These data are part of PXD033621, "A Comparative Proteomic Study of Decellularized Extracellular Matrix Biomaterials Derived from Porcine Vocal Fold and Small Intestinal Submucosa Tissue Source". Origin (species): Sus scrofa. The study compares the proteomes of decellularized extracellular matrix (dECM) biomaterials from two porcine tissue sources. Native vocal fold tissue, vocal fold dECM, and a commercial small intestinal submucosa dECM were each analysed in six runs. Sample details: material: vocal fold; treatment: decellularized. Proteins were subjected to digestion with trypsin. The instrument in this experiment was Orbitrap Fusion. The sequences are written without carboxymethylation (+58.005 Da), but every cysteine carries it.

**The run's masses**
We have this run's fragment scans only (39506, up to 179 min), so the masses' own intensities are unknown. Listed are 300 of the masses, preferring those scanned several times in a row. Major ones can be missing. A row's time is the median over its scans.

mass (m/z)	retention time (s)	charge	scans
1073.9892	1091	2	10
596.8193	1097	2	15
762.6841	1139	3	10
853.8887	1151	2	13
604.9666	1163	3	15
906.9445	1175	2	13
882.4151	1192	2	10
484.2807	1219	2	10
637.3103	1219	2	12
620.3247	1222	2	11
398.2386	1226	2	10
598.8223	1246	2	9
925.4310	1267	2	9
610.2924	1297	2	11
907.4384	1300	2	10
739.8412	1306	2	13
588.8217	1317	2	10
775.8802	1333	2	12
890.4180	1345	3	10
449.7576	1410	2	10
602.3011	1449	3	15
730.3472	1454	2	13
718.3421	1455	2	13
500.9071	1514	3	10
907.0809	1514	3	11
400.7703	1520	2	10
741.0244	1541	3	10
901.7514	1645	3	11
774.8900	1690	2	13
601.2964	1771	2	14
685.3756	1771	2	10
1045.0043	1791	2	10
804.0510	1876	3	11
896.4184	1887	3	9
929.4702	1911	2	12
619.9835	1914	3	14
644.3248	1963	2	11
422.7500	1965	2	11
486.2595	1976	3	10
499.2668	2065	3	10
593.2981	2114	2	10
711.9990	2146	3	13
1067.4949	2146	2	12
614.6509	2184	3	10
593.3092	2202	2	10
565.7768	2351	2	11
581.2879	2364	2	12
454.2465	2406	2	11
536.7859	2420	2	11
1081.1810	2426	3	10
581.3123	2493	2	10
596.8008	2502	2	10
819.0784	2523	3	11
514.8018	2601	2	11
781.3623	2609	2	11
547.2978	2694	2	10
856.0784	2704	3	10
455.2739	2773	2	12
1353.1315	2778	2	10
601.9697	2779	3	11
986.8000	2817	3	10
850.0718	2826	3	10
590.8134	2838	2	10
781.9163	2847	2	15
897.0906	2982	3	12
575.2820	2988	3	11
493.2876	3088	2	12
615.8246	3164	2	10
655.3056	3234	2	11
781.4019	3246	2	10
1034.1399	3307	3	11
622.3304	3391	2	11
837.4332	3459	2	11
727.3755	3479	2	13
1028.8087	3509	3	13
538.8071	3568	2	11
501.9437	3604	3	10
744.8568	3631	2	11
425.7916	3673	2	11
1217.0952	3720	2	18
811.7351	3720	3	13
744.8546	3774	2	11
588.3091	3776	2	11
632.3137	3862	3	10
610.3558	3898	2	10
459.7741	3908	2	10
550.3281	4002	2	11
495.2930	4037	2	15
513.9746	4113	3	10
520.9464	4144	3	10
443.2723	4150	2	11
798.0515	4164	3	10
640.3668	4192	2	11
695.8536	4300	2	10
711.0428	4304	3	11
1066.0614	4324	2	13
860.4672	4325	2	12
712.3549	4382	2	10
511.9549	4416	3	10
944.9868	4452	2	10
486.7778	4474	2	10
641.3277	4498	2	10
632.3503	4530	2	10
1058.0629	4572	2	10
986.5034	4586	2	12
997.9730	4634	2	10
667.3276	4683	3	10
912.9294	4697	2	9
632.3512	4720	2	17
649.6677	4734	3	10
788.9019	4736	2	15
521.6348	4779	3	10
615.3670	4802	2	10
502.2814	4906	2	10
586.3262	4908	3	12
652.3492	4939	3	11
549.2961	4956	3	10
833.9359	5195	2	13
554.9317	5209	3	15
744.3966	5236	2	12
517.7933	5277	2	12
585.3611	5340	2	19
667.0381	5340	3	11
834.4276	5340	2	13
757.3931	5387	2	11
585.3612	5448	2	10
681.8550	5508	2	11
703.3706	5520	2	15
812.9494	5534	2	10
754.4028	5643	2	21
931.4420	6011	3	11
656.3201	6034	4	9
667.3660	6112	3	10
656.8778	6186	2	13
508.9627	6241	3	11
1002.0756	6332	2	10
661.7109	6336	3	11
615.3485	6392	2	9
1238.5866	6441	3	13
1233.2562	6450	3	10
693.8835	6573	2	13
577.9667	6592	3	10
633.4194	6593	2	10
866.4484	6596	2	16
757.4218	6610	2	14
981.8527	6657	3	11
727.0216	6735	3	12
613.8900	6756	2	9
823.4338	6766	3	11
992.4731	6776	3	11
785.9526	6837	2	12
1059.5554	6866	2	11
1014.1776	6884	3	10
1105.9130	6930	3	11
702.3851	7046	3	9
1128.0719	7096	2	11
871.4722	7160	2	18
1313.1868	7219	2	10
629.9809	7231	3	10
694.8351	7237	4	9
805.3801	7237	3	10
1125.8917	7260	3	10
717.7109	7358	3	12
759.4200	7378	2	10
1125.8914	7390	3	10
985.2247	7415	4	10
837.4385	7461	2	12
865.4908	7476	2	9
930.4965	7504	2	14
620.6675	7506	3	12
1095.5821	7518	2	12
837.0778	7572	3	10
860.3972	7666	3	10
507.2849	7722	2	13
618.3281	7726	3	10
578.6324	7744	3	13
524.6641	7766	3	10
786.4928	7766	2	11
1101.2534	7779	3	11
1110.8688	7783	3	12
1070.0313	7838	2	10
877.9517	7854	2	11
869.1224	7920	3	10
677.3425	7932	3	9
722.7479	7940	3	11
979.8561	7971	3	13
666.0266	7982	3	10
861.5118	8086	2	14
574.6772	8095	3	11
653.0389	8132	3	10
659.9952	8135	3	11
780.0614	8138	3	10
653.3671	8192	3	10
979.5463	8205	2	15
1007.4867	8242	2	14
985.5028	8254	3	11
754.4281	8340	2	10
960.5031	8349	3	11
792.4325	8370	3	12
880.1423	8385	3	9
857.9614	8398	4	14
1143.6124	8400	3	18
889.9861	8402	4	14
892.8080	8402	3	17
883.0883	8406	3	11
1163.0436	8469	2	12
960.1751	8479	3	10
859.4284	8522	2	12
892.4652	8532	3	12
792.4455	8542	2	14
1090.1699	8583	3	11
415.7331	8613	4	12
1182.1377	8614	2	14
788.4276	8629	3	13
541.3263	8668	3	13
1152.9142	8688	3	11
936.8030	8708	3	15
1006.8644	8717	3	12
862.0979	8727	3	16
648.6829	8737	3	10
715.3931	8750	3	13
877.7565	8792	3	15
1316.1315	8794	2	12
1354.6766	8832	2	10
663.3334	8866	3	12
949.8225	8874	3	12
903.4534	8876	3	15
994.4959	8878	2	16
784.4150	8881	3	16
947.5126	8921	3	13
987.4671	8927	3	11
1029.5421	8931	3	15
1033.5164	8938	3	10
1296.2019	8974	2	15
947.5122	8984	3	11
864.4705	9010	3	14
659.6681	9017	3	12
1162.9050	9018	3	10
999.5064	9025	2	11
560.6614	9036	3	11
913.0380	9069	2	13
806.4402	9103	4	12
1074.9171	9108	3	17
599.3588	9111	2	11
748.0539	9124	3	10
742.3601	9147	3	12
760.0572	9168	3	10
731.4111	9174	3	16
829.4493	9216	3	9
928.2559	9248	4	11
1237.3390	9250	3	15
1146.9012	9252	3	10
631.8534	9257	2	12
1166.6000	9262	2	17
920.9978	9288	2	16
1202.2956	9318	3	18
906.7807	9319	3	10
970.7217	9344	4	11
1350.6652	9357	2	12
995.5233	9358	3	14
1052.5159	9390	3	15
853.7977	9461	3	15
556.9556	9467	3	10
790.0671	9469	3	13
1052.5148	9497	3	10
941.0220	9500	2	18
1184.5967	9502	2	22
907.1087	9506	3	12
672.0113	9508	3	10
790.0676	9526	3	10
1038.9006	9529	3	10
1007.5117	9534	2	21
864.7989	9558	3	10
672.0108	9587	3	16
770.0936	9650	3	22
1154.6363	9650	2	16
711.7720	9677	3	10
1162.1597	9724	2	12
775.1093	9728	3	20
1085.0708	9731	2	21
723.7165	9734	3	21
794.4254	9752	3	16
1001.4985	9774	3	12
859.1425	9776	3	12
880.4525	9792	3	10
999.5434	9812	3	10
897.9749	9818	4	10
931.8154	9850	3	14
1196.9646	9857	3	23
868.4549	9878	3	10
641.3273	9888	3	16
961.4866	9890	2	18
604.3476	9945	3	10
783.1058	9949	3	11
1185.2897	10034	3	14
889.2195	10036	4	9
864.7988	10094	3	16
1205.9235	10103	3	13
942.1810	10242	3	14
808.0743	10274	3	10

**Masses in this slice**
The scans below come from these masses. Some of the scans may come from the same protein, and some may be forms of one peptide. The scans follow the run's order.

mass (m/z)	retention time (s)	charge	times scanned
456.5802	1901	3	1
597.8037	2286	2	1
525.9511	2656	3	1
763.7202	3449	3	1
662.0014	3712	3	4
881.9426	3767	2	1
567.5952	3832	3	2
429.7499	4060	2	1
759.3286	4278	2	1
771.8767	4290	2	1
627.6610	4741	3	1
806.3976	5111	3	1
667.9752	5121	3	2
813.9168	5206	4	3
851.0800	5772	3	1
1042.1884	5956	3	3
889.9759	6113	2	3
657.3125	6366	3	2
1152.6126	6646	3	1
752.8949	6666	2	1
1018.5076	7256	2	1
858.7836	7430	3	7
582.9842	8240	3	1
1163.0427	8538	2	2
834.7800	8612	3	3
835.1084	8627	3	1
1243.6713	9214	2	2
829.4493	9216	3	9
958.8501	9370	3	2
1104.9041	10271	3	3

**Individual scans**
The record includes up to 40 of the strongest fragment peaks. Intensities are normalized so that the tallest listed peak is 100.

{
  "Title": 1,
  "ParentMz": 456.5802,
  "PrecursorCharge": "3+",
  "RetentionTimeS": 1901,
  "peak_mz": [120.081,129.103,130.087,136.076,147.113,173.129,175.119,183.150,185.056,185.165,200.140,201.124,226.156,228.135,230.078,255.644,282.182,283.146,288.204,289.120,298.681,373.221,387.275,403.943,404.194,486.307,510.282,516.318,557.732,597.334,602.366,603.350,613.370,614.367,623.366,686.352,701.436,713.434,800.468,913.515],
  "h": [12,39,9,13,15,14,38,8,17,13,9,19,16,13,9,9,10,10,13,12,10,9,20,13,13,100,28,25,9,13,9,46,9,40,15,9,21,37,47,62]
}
Best candidate: DNPKPNVSEVLR (very high)
Matched peaks:
175.119: y1+
288.204: y2+
387.275: y3+
516.318: y4+
603.350: y5+
913.515: y8+
230.078: b2+

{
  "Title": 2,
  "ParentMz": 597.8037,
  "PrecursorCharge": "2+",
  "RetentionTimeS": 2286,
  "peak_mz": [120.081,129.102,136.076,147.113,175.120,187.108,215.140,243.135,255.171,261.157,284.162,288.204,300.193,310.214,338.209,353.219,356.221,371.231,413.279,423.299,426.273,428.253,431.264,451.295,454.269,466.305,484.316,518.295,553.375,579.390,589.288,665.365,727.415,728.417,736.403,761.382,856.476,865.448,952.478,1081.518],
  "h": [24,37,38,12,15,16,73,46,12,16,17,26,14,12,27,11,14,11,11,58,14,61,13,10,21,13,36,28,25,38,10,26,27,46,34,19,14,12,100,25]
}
Best candidate: IESEAFSGLNK (very high)
Matched peaks:
147.113: y1+
261.157: y2+
431.264: y4+
518.295: y5+
665.365: y6+
736.403: y7+
865.448: y8+
952.478: y9+
1081.518: y10+
243.135: b2+
129.102: y1-H2O+
215.140: a2+
589.288: parent-NH3++
120.081: imm(F)

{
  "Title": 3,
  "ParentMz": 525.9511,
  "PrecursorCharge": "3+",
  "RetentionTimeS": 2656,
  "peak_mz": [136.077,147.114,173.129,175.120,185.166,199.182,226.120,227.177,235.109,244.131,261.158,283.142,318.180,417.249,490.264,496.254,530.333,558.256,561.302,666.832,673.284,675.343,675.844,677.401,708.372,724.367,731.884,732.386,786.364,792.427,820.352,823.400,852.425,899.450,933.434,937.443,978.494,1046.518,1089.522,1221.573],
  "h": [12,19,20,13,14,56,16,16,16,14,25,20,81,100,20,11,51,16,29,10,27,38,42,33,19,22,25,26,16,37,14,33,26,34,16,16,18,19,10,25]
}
Best candidate: ILKDQGEDFLVGNK (very high)
Matched peaks:
147.114: y1+
261.158: y2+
318.180: y3+
417.249: y4+
530.333: y5+
677.401: y6+
792.427: y7+
978.494: y9+
1221.573: y11+
675.343: y12++
731.884: y13++
227.177: b2+
899.450: b8+
1046.518: b9+
244.131: y2-NH3+
1089.522: y10-NH3+
666.832: y12-NH3++
199.182: a2+
675.844: y12++ M+1
732.386: y13++ M+1

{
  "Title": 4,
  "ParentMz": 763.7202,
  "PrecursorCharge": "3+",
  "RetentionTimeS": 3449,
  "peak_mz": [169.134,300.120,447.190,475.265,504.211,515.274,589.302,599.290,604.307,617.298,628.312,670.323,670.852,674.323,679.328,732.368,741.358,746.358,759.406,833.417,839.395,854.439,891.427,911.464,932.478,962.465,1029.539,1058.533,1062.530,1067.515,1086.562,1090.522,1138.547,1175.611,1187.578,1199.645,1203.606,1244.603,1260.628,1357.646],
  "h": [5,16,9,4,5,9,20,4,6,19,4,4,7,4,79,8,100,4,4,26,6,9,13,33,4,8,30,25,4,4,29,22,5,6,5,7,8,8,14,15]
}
Best candidate: AYREELEAQLGPVTQETQAR (very high)
Matched peaks:
475.265: y4+
604.307: y5+
732.368: y6+
833.417: y7+
932.478: y8+
1029.539: y9+
515.274: y9++
1086.562: y10+
1199.645: y11+
891.427: b7+
962.465: b8+
1090.522: b9+
1203.606: b10+
1260.628: b11+
1062.530: a9+
1175.611: a10+

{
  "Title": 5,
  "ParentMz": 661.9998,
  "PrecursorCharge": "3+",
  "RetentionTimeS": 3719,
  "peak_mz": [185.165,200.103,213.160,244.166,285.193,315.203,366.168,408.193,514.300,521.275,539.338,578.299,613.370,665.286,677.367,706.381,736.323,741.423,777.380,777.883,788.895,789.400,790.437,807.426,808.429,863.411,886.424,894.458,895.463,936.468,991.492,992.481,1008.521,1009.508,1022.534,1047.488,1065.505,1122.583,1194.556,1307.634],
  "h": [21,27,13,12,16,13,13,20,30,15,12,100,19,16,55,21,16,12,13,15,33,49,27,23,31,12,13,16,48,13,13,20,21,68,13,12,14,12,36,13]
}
Best candidate: FKSETITEEELVGLM[Oxidation]NK (very high)
Matched peaks:
408.193: y3+
521.275: y4+
578.299: y5+
677.367: y6+
790.437: y7+
706.381: b6+
807.426: b7+
936.468: b8+
1065.505: b9+
1194.556: b10+
1307.634: b11+
788.895: b14++
514.300: y5-CH4SO+
613.370: y6-CH4SO+
789.400: b7-H2O+
1047.488: b9-H2O+
185.165: LV-CO internal
213.160: LV internal

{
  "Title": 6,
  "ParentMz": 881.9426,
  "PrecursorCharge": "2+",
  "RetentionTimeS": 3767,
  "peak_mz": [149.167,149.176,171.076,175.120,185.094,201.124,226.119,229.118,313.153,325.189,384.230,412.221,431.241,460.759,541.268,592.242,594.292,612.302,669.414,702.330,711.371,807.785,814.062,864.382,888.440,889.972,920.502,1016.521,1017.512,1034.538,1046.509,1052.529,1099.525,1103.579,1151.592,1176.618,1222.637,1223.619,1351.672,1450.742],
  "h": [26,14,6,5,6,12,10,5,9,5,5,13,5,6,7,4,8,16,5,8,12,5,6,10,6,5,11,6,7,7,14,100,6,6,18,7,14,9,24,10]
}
Best candidate: SPQVEAVPTSSTLDGFK (high)
Matched peaks:
1052.529: y10+
1151.592: y11+
1222.637: y12+
1351.672: y13+
1450.742: y14+
185.094: b2+
313.153: b3+
412.221: b4+
541.268: b5+
612.302: b6+
711.371: b7+
594.292: b6-H2O+
201.124: VE-CO internal
226.119: PQ internal
229.118: VE internal
325.189: PQV internal

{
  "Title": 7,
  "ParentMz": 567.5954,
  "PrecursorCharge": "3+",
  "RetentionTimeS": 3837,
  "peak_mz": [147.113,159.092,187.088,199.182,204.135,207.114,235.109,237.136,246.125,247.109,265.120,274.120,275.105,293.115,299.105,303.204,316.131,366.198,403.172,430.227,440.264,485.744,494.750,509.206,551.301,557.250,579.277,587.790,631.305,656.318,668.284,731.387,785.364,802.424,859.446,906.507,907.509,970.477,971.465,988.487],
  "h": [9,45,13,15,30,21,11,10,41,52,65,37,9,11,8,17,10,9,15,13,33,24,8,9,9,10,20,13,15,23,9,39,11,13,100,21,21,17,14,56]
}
Best candidate: EYFSWEGAYQHVGK (very high)
Matched peaks:
147.113: y1+
204.135: y2+
303.204: y3+
440.264: y4+
731.387: y6+
366.198: y6++
802.424: y7+
859.446: y8+
430.227: y8++
988.487: y9+
494.750: y9++
587.790: y10++
631.305: y11++
293.115: b2+
551.301: y5-NH3+
970.477: y9-H2O+
971.465: y9-NH3+
485.744: y9-H2O++
579.277: y10-NH3++
275.105: b2-H2O+
509.206: b4-H2O+
265.120: a2+
207.114: FS-CO internal
235.109: FS internal
237.136: HV internal
246.125: SW-CO internal
274.120: SW internal
316.131: WE internal
159.092: imm(W)

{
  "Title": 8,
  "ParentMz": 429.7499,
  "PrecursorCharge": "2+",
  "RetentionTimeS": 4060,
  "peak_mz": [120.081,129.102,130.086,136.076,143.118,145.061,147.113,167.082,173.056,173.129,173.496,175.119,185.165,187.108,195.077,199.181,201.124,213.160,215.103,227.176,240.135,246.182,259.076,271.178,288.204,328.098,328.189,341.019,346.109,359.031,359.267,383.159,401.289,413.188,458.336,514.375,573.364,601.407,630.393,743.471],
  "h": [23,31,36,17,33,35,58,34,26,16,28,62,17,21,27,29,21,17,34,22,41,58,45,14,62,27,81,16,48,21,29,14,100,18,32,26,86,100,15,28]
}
Best candidate: N[Deamidated]GLDVLVK (very high)
Matched peaks:
147.113: y1+
246.182: y2+
359.267: y3+
458.336: y4+
573.364: y5+
743.471: y7+
173.056: b2+
129.102: y1-H2O+
130.086: y1-NH3+
383.159: b4-H2O+
145.061: a2+
328.189: LDV internal

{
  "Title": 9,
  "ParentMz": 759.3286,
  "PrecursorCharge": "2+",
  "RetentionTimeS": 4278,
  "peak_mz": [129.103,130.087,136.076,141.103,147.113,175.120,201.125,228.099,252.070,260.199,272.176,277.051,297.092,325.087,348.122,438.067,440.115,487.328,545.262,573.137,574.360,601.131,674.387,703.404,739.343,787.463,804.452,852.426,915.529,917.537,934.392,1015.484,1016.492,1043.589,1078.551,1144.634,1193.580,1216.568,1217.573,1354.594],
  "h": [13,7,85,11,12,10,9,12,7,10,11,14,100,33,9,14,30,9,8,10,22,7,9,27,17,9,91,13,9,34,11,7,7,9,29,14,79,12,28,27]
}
Best candidate: YCDCLTESNLIK (very high)
Matched peaks:
147.113: y1+
260.199: y2+
487.328: y4+
574.360: y5+
703.404: y6+
804.452: y7+
917.537: y8+
1078.551: y9+
1193.580: y10+
1354.594: y11+
325.087: b2+
440.115: b3+
601.131: b4+
129.103: y1-H2O+
130.087: y1-NH3+
297.092: a2+
573.137: a4+
277.051: CD internal
438.067: CDC internal
136.076: imm(Y)

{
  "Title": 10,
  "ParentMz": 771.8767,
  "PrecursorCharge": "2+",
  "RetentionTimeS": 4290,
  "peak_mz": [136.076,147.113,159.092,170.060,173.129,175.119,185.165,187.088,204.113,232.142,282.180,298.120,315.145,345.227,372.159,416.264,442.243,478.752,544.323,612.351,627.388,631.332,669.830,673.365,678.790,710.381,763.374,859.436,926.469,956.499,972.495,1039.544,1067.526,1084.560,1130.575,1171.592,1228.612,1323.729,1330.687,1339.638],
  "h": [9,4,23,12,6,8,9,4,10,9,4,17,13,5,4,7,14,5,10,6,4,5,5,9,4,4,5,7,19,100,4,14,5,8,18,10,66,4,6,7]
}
Best candidate: WQGSQPWEQALGR (very high)
Matched peaks:
175.119: y1+
232.142: y2+
345.227: y3+
416.264: y4+
544.323: y5+
673.365: y6+
859.436: y7+
956.499: y8+
478.752: y8++
1084.560: y9+
1171.592: y10+
1228.612: y11+
315.145: b2+
1067.526: y9-NH3+
1339.638: y12-NH3+
669.830: y12-H2O++
298.120: b2-NH3+
763.374: parent-NH3++
159.092: imm(W)

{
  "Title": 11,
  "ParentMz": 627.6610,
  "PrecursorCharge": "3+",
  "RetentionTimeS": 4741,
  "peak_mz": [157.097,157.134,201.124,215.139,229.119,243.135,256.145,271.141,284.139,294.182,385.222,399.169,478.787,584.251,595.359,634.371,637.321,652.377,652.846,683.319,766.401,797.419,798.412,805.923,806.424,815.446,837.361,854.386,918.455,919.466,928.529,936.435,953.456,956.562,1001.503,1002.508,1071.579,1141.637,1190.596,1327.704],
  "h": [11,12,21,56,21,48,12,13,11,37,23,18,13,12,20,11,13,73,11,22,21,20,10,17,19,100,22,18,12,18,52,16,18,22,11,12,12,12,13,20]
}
Best candidate: VGNPWDANVLYGPLHTK (very high)
Matched peaks:
385.222: y3+
595.359: y5+
652.377: y6+
815.446: y7+
928.529: y8+
1141.637: y10+
1327.704: y12+
805.923: y14++
157.097: b2+
271.141: b3+
854.386: b8+
953.456: b9+
634.371: y6-H2O+
798.412: y7-NH3+
837.361: b8-NH3+
936.435: b9-NH3+
256.145: PW-CO internal
284.139: PW internal
399.169: PWD internal
584.251: PWDAN internal
683.319: PWDANV internal
806.424: y14++ M+1

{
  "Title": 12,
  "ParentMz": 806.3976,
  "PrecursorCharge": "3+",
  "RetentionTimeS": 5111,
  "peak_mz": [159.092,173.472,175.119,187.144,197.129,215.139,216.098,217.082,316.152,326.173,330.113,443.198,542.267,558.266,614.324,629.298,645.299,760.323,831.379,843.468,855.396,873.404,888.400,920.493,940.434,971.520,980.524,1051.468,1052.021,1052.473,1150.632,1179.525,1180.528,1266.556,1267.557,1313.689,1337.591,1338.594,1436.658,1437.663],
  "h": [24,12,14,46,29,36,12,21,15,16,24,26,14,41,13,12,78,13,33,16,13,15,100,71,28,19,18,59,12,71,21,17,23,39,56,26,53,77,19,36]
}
Best candidate: TDVCTPGGTTIYGLHALEQGGLR (high)
Matched peaks:
175.119: y1+
843.468: y8+
980.524: y9+
1150.632: y11+
1313.689: y12+
920.493: y18++
217.082: b2+
316.152: b3+
1267.557: b12+
1437.663: b14+
216.098: GGT internal

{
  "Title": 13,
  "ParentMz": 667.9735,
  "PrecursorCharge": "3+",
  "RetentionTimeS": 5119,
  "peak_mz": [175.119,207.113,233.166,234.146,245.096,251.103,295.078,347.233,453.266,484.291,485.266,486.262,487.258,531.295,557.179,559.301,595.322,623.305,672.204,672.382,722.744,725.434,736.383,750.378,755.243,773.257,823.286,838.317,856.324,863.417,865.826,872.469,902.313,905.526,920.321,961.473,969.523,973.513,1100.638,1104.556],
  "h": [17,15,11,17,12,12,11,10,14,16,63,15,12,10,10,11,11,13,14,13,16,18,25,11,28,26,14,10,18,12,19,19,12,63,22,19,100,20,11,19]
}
Best candidate: M[Dioxidation]MDFDTFLPM[Oxidation]LQHISK (low); else MM[Dioxidation]DFDTFLPM[Oxidation]LQHISK (very low); else M[Dioxidation]MDFDTFLP[Oxidation]MLQHISK (very low)
These differ only in where the modification sits.
Matched peaks (best match):
234.146: y2+
347.233: y3+
484.291: y4+
725.434: y6+
872.469: y7+
969.523: y8+
485.266: y8++
295.078: b2+
557.179: b4+
672.204: b5+
773.257: b6+
920.321: b7+
595.322: y5-NH3+
905.526: y8-CH4SO+
453.266: y8-CH4SO++
755.243: b6-H2O+
902.313: b7-H2O+
245.096: PM[Oxidation] internal
623.305: PM[Oxidation]LQH internal
736.383: PM[Oxidation]LQHI internal

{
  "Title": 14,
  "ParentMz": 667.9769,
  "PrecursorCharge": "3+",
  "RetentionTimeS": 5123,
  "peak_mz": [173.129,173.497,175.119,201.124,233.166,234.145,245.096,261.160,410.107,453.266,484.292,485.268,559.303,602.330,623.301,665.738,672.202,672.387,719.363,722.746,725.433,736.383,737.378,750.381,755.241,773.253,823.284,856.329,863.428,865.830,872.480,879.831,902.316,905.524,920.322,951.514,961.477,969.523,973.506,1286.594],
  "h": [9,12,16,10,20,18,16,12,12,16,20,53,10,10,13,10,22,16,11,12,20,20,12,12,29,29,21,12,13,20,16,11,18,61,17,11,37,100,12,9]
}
Best candidate: M[Dioxidation]MDFDTFLPM[Oxidation]LQHISK (moderate); else MM[Dioxidation]DFDTFLPM[Oxidation]LQHISK (very low); else M[Dioxidation]MDFDTFLP[Oxidation]MLQHISK (very low)
These differ only in where the modification sits.
Matched peaks (best match):
234.145: y2+
484.292: y4+
725.433: y6+
872.480: y7+
969.523: y8+
485.268: y8++
410.107: b3+
672.202: b5+
773.253: b6+
920.322: b7+
905.524: y8-CH4SO+
951.514: y8-H2O+
453.266: y8-CH4SO++
755.241: b6-H2O+
902.316: b7-H2O+
173.129: IS-CO internal
201.124: IS internal
233.166: FL-CO internal
245.096: PM[Oxidation] internal
261.160: FL internal
623.301: PM[Oxidation]LQH internal
736.383: PM[Oxidation]LQHI internal

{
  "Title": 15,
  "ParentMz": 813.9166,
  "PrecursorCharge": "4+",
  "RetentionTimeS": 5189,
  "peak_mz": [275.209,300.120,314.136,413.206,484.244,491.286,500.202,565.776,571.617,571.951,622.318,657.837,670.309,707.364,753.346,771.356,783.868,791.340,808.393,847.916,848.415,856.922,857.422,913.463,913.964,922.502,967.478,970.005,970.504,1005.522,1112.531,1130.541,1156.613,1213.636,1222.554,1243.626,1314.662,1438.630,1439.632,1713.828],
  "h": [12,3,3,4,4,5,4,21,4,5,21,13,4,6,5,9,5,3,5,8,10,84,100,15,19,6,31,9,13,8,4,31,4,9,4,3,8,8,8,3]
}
Best candidate: SPEVGAETPVYLALLPSDAEGPHGQFVTDKK (high)
Matched peaks:
275.209: y2+
491.286: y4+
922.502: y8+
1156.613: y10+
1213.636: y11+
707.364: y13++
808.393: y15++
856.922: y16++
571.617: y16+++
913.463: y17++
970.005: y18++
1005.522: y19++
314.136: b3+
413.206: b4+
670.309: b7+
771.356: b8+
967.478: b10+
1130.541: b11+
1243.626: b12+
1314.662: b13+
847.916: y16-H2O++
848.415: y16-NH3++
753.346: b8-H2O+
1112.531: b11-H2O+
300.120: PSD internal
500.202: PSDAE internal
571.951: y16+++ M+1
857.422: y16++ M+1
913.964: y17++ M+1
970.504: y18++ M+1

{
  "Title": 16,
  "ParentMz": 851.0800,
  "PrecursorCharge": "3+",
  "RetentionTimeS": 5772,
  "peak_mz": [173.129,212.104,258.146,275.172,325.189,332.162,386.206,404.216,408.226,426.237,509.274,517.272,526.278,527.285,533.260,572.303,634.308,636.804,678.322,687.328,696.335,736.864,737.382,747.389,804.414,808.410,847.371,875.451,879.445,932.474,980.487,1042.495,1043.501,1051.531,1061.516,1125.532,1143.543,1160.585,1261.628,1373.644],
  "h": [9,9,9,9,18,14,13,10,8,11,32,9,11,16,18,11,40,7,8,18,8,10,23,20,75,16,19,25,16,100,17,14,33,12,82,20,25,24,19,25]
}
Best candidate: NPLTTPLSGCTFTVEGAGLTEEQK (very high)
Matched peaks:
275.172: y2+
404.216: y3+
533.260: y4+
634.308: y5+
747.389: y6+
804.414: y7+
875.451: y8+
932.474: y9+
1061.516: y10+
1160.585: y11+
1261.628: y12+
212.104: b2+
325.189: b3+
426.237: b4+
527.285: b5+
1042.495: b10+
1143.543: b11+
258.146: y2-NH3+
386.206: y3-H2O+
1043.501: y10-H2O+
696.335: y13-NH3++
408.226: b4-H2O+
509.274: b5-H2O+
1125.532: b11-H2O+
1373.644: b13-H2O+

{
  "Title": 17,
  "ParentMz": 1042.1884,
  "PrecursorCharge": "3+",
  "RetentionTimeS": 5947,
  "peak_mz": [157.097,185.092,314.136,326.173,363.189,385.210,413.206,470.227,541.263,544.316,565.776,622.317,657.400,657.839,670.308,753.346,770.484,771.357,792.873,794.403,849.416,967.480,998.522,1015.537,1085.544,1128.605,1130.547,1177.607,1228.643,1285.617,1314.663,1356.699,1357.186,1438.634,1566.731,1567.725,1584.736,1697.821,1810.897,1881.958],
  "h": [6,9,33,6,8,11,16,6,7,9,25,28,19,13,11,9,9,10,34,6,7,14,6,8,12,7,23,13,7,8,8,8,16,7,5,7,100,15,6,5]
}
Against scan 15, this peptide measures about 128.09 Da lighter. The peaks in common include that scan's b3+, b4+, b7+, b8+, b10+, b11+ and b13+. Shifted by that mass, divided by the ion's charge: that scan's y4+ to 363.189 (y3+ here), y8+ to 794.403 (y7+ here), y11+ to 1085.544 (y10+ here), y16++ to 792.873 (y15++ here), y17++ to 849.416 (y16++ here).
Best candidate: SPEVGAETPVYLALLPSDAEGPHGQFVTDK (high); else PSEVGAETPVYLALLPSDAEGPHGQFVTDK (very low)
The order of two neighbouring residues is in doubt.
Matched peaks (best match):
363.189: y3+
794.403: y7+
1085.544: y10+
1285.617: y12+
1584.736: y15+
792.873: y15++
1697.821: y16+
849.416: y16++
1810.897: y17+
1881.958: y18+
1177.607: y22++
1356.699: y26++
185.092: b2+
314.136: b3+
413.206: b4+
470.227: b5+
541.263: b6+
670.308: b7+
771.357: b8+
967.480: b10+
1130.547: b11+
1314.663: b13+
1566.731: y15-H2O+
1567.725: y15-NH3+
753.346: b8-H2O+
157.097: a2+
385.210: a4+
326.173: PEV internal
544.316: PVYLA internal
657.400: PVYLAL internal

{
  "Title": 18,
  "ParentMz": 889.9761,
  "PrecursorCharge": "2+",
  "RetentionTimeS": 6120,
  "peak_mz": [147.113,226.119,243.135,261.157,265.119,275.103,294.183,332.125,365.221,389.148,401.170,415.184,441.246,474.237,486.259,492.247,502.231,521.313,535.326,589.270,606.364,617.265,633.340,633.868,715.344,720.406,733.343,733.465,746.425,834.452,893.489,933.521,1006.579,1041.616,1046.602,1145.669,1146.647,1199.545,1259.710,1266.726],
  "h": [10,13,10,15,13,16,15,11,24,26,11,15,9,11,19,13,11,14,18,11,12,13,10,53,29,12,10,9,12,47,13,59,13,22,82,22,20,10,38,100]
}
Best candidate: EYGGLNVLVNNAGIAFK (very high)
Matched peaks:
147.113: y1+
294.183: y2+
365.221: y3+
535.326: y5+
606.364: y6+
720.406: y7+
834.452: y8+
933.521: y9+
1046.602: y10+
1145.669: y11+
1259.710: y12+
275.103: b2-H2O+
332.125: b3-H2O+
389.148: b4-H2O+
502.231: b5-H2O+
617.265: b6-NH3+
715.344: b7-H2O+
265.119: a2+
441.246: LVNN internal

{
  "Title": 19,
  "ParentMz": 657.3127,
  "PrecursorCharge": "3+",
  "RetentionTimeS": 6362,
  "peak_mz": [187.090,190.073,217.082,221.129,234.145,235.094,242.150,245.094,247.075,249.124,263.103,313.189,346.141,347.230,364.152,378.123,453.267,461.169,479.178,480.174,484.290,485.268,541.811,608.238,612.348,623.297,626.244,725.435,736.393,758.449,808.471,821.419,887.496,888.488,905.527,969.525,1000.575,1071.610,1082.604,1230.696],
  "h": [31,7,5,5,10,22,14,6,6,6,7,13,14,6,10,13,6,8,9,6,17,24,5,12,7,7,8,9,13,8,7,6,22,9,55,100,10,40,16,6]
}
Best candidate: MMDFDTFLPM[Oxidation]LQHISK (very high)
Matched peaks:
234.145: y2+
347.230: y3+
484.290: y4+
612.348: y5+
725.435: y6+
969.525: y8+
485.268: y8++
1082.604: y9+
541.811: y9++
378.123: b3+
808.471: y7-CH4SO+
905.527: y8-CH4SO+
453.267: y8-CH4SO++
235.094: a2+
346.141: FDT-H2O internal
364.152: FDT internal
479.178: DFDT internal
623.297: PM[Oxidation]LQH internal

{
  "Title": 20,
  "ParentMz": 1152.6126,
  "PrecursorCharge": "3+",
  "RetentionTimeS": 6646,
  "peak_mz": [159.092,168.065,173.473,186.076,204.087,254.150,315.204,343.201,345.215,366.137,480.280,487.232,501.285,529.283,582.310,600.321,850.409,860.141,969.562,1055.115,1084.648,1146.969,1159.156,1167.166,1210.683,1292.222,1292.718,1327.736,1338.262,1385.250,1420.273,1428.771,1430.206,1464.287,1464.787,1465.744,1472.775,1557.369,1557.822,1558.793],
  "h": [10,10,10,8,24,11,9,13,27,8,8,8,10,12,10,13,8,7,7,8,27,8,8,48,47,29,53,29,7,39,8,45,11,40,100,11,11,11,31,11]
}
Best candidate: LTGAWASDAYSPQGLRPLVSTEAPPIIFATPTK (high)
Matched peaks:
345.215: y3+
1084.648: y10+
969.562: y18++
1167.166: y22++
1210.683: y23++
1292.222: y24++
1327.736: y25++
1385.250: y26++
1428.771: y27++
1464.287: y28++
343.201: b4+
529.283: b5+
600.321: b6+
1420.273: y27-NH3++
254.150: b3-H2O+
582.310: b6-H2O+
315.204: a4+
501.285: a5+
159.092: imm(W)
1292.718: y24++ M+1
1464.787: y28++ M+1

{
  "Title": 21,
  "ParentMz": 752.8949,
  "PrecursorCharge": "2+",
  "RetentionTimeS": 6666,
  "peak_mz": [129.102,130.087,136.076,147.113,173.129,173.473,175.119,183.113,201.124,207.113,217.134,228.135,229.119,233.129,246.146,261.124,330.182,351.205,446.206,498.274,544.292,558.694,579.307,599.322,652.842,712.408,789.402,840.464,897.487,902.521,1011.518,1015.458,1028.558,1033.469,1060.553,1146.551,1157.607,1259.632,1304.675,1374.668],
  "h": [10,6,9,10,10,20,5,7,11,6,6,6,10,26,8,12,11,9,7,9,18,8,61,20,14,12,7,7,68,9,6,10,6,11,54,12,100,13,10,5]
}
Best candidate: LSFPYGQLTFGFK (very high)
Matched peaks:
147.113: y1+
351.205: y3+
498.274: y4+
599.322: y5+
712.408: y6+
840.464: y7+
897.487: y8+
1060.553: y9+
1157.607: y10+
579.307: y10++
1304.675: y11+
652.842: y11++
201.124: b2+
129.102: y1-H2O+
130.087: y1-NH3+
183.113: b2-H2O+
330.182: b3-H2O+
173.129: a2+
233.129: PY-CO internal
261.124: PY internal
446.206: PYGQ internal
136.076: imm(Y)

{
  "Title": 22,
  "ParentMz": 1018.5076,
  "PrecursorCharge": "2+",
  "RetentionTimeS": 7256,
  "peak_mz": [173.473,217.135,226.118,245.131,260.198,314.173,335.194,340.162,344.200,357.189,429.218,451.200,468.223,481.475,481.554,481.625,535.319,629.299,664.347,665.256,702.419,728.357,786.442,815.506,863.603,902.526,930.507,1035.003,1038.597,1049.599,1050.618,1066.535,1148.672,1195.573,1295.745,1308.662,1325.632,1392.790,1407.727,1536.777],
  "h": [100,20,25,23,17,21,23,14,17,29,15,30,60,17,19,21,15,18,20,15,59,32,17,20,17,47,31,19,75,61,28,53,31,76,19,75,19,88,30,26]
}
Best candidate: AELWEVLESSDLESITSK (very high)
Matched peaks:
335.194: y3+
535.319: y5+
664.347: y6+
1066.535: y10+
1195.573: y11+
1308.662: y12+
1407.727: y13+
1536.777: y14+
314.173: b3+
629.299: b5+
728.357: b6+
429.218: ELW internal
Likely interfering peptide: LEDGTEFDSSLPQNQPFVFSLGTGQVIK, charge 3, m/z 1018.51; its peaks: y2+ 260.198, y7+ 702.419, y8+ 815.506, y10+ 1049.599, y11+ 1148.672, y12+ 1295.745, y13+ 1392.790

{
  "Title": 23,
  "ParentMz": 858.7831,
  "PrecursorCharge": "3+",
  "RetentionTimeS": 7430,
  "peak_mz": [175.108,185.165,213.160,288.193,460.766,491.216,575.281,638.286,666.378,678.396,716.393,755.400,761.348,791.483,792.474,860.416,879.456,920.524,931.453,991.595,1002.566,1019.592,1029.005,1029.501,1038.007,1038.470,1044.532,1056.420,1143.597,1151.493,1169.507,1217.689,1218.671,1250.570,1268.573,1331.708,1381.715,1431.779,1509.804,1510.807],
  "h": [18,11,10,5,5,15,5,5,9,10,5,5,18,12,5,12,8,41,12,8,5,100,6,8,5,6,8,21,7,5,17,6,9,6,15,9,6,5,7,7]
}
Best candidate: KGPAPLNLEVPTYEFTSDDLVIVG (high)
Matched peaks:
175.108: y2+
288.193: y3+
678.396: b7+
791.483: b8+
920.524: b9+
460.766: b9++
1019.592: b10+
1217.689: b12+
1509.804: b14+
755.400: b14++
879.456: b16++
1038.007: b19++
1002.566: b10-NH3+
1029.005: b19-H2O++
1029.501: b19-NH3++
991.595: a10+
185.165: LV-CO internal
213.160: LV internal
491.216: PTYE internal
638.286: PTYEF internal
1510.807: b14+ M+1

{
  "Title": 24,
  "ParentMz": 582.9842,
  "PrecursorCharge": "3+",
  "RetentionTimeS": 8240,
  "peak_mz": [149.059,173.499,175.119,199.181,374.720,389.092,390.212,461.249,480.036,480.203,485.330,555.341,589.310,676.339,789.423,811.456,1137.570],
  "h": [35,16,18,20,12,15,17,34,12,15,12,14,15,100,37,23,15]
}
Best candidate: LLDAVVEAFLSQASQR (high)
Matched peaks:
175.119: y1+
390.212: y3+
461.249: y4+
589.310: y5+
676.339: y6+
789.423: y7+
811.456: b8+
199.181: a2+

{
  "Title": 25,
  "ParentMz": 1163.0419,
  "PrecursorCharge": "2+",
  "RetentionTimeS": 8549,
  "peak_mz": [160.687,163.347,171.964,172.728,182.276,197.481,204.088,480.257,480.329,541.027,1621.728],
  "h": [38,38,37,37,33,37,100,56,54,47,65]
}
Best candidate: unknown

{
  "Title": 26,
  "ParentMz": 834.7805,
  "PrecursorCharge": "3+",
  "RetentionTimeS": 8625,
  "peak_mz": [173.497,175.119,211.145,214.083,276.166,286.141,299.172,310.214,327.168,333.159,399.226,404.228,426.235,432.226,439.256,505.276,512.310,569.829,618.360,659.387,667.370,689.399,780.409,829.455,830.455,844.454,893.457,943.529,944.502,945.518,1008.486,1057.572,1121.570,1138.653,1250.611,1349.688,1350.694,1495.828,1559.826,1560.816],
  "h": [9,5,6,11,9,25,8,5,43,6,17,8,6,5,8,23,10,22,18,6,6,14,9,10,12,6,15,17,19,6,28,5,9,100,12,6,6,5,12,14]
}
Best candidate: DGLLLFGQVPLVEIDGM[Oxidation]ALTQTR (very high)
Matched peaks:
175.119: y1+
276.166: y2+
404.228: y3+
505.276: y4+
618.360: y5+
689.399: y6+
893.457: y8+
1008.486: y9+
1121.570: y10+
1250.611: y11+
1349.688: y12+
1559.826: y14+
780.409: y14++
286.141: b3+
399.226: b4+
512.310: b5+
659.387: b6+
844.454: b8+
943.529: b9+
829.455: y8-CH4SO+
1057.572: y10-CH4SO+
1495.828: y14-CH4SO+
211.145: PL internal
310.214: VPL internal
333.159: FGQ internal
432.226: FGQV internal
439.256: PLVE internal
667.370: PLVEID internal
1350.694: y12+ M+1
1560.816: y14+ M+1

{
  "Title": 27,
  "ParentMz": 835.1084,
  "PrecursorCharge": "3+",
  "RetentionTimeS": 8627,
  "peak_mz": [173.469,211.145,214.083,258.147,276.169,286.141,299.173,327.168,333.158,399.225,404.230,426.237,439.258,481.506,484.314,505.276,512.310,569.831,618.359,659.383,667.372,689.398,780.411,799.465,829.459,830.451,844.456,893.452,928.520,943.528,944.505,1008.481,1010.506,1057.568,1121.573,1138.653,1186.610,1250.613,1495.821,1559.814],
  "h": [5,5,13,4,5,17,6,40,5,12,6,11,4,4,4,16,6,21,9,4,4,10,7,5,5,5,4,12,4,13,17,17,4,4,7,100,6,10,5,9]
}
Best candidate: DGLLLFGQVPLVEIDGM[Oxidation]ALTQTR via the M+1 peak (high)
Matched peaks:
276.169: y2+
404.230: y3+
505.276: y4+
618.359: y5+
689.398: y6+
893.452: y8+
1008.481: y9+
1121.573: y10+
1250.613: y11+
1559.814: y14+
780.411: y14++
286.141: b3+
399.225: b4+
512.310: b5+
659.383: b6+
844.456: b8+
943.528: b9+
829.459: y8-CH4SO+
1057.568: y10-CH4SO+
1186.610: y11-CH4SO+
1495.821: y14-CH4SO+
258.147: a3+
484.314: a5+
333.158: FGQ internal
439.258: PLVE internal
667.372: PLVEID internal

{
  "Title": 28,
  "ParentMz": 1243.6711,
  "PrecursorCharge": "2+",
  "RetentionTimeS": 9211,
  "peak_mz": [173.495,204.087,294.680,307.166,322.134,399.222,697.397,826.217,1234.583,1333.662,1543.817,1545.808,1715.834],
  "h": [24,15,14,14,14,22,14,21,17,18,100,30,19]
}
Best candidate: DGLLLFGQVPLVEIDGMALTQTR (low)
Matched peaks:
1333.662: y12+
1543.817: y14+
399.222: b4+

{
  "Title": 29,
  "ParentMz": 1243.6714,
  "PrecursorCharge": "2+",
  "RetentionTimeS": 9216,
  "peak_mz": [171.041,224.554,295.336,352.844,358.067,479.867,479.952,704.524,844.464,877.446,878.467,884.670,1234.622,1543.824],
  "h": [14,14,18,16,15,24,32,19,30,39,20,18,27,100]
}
Against scan 26, this peptide measures about 15.99 Da lighter. Shared peaks include scan 26's b8+. Shifted by that mass: that scan's y8+ to 877.446, y11+ to 1234.622, y14+ to 1543.824.
Best candidate: DGLLLFGQVPLVEIDGMALTQTR (low)
Matched peaks:
877.446: y8+
1234.622: y11+
1543.824: y14+
844.464: b8+

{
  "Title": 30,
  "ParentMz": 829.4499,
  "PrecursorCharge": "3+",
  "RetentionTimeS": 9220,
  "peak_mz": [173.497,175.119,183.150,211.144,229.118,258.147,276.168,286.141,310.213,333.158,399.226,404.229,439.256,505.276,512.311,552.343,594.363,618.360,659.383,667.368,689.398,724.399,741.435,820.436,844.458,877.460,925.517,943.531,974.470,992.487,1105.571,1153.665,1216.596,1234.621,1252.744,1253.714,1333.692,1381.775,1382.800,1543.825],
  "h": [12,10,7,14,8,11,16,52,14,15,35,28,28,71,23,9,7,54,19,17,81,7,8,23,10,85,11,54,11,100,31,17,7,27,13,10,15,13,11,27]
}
Relative to scan 26, the neutral mass is about 15.99 Da lighter. The peaks in common include scan 26's b8+, b9+, y1+, y2+, y3+, y4+, y5+ and y6+. Moved by the same mass: that scan's y8+ to 877.460, y9+ to 992.487, y10+ to 1105.571, y11+ to 1234.621, y12+ to 1333.692.
Best candidate: DGLLLFGQVPLVEIDGMALTQTR (very high)
Matched peaks:
175.119: y1+
276.168: y2+
404.229: y3+
505.276: y4+
618.360: y5+
689.398: y6+
820.436: y7+
877.460: y8+
992.487: y9+
1105.571: y10+
1234.621: y11+
1333.692: y12+
1543.825: y14+
286.141: b3+
399.226: b4+
512.311: b5+
659.383: b6+
844.458: b8+
943.531: b9+
1153.665: b11+
1252.744: b12+
1381.775: b13+
974.470: y9-H2O+
1216.596: y11-H2O+
925.517: b9-H2O+
258.147: a3+
183.150: PL-CO internal
211.144: PL internal
229.118: VE internal
310.213: VPL internal
333.158: FGQ internal
439.256: PLVE internal
552.343: PLVEI internal
667.368: PLVEID internal

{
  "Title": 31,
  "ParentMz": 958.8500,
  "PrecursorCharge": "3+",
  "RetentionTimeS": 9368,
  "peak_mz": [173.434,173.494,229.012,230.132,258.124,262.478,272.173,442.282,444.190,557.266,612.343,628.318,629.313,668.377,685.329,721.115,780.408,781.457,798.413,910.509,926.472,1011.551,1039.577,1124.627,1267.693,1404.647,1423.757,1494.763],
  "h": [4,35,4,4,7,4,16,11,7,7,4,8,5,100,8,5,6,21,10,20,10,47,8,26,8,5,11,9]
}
Best candidate: AWADLAGLQLLDIAGNQLTEIPEGLPR (very high)
Matched peaks:
272.173: y2+
442.282: y4+
668.377: y6+
781.457: y7+
910.509: y8+
1011.551: y9+
1124.627: y10+
1423.757: y13+
1494.763: y14+
258.124: b2+
444.190: b4+
557.266: b5+
628.318: b6+
685.329: b7+
798.413: b8+
926.472: b9+
1039.577: b10+
1267.693: b12+
780.408: b8-H2O+
230.132: a2+

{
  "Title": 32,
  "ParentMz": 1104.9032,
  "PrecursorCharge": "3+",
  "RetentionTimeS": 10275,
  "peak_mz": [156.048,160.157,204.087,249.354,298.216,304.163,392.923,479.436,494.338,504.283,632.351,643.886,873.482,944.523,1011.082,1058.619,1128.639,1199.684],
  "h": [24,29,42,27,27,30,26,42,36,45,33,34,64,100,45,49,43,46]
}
Best candidate: ALLPVPDQEGPEEFYVLSEAALAQLQSLER (high)
Matched peaks:
304.163: y2+
504.283: y4+
632.351: y5+
873.482: y7+
944.523: y8+
1128.639: y10+
1199.684: y11+
298.216: b3+
494.338: b5+

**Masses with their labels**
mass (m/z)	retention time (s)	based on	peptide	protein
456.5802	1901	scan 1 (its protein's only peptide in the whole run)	DNPKPNVSEVLR	KGD4 (rests on one peptide)
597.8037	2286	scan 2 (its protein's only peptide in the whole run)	IESEAFSGLNK	LRRC17 (rests on one peptide)
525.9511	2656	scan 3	ILKDQGEDFLVGNK	Glutathione S-transferase (A0A8D1KF14)
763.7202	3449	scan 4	AYREELEAQLGPVTQETQAR	APOE
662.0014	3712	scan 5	FKSETITEEELVGLM[Oxidation]NK	CBR1
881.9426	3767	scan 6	SPQVEAVPTSSTLDGFK	PODN
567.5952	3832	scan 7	EYFSWEGAYQHVGK	EEF1G
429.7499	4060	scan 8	N[Deamidated]GLDVLVK	SLC25A11
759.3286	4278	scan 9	YCDCLTESNLIK	TGM2
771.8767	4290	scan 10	WQGSQPWEQALGR	APOE
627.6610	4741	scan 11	VGNPWDANVLYGPLHTK	Alpha-aminoadipic semialdehyde dehydrogenase (A0A481AQ46)
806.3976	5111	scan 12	TDVCTPGGTTIYGLHALEQGGLR	PYCR3
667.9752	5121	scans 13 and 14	M[Dioxidation]MDFDTFLPM[Oxidation]LQHISK (site uncertain)	MYL3
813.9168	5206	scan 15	SPEVGAETPVYLALLPSDAEGPHGQFVTDKK	CBR1
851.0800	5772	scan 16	NPLTTPLSGCTFTVEGAGLTEEQK	TGM2
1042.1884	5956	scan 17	SPEVGAETPVYLALLPSDAEGPHGQFVTDK	CBR1
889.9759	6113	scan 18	EYGGLNVLVNNAGIAFK	a variant or close relative of CBR1
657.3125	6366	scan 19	MMDFDTFLPM[Oxidation]LQHISK	MYL3
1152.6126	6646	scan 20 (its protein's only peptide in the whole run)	LTGAWASDAYSPQGLRPLVSTEAPPIIFATPTK	COX7A2L (rests on one peptide)
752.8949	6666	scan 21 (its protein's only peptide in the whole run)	LSFPYGQLTFGFK	Macrosialin (A0A8D1Z1P6) (rests on one peptide)
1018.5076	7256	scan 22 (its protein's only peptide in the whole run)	AELWEVLESSDLESITSK	protein-serine/threonine phosphatase (A0A4X1T5Z2) (rests on one peptide)
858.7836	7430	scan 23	KGPAPLNLEVPTYEFTSDDLVIVG	UQCRFS1
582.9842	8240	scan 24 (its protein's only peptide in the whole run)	LLDAVVEAFLSQASQR	Mucin 4, cell surface associated (A0A4X1TNC5) (rests on one peptide)
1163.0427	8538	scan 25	no label	-
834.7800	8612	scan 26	DGLLLFGQVPLVEIDGM[Oxidation]ALTQTR	Glutathione S-transferase (A0A8D1KF14)
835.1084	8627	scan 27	DGLLLFGQVPLVEIDGM[Oxidation]ALTQTR via the M+1 peak	Glutathione S-transferase (A0A8D1KF14)
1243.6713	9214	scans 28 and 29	DGLLLFGQVPLVEIDGMALTQTR (uncertain)	Glutathione S-transferase (A0A8D1KF14), if the peptide is right
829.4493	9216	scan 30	DGLLLFGQVPLVEIDGMALTQTR	Glutathione S-transferase (A0A8D1KF14)
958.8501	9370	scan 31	AWADLAGLQLLDIAGNQLTEIPEGLPR	PODN
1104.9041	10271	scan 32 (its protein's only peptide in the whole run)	ALLPVPDQEGPEEFYVLSEAALAQLQSLER	UBXN6 (rests on one peptide)

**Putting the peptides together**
- Scans 3, 26, 27 and 30: 2 peptides of Glutathione S-transferase (LOC100510917, A0A8D1KF14). These scans cover residues 47-69 and 139-152 of its 222 residues. Scans 28 and 29 may belong here too.
- Scans 4 and 10: 2 peptides of Apolipoprotein E (APOE, P18650). These scans cover residues 37-49 and 90-109 of its 317 residues.
- Scans 5, 15, 17 and 18: 4 peptides of Carbonyl reductase [NADPH] 1 (CBR1, Q28960) or of its close relatives.
- Scans 6 and 31: 2 peptides of Podocan (PODN, A0A8D1Y9A2). These scans cover residues 410-426 and 981-1007 of its 1097 residues.
- Scans 9 and 16: 2 peptides of Protein-glutamine gamma-glutamyltransferase 2 (TGM2, A0A8D1U9A1). These scans cover residues 551-562 and 611-634 of its 687 residues.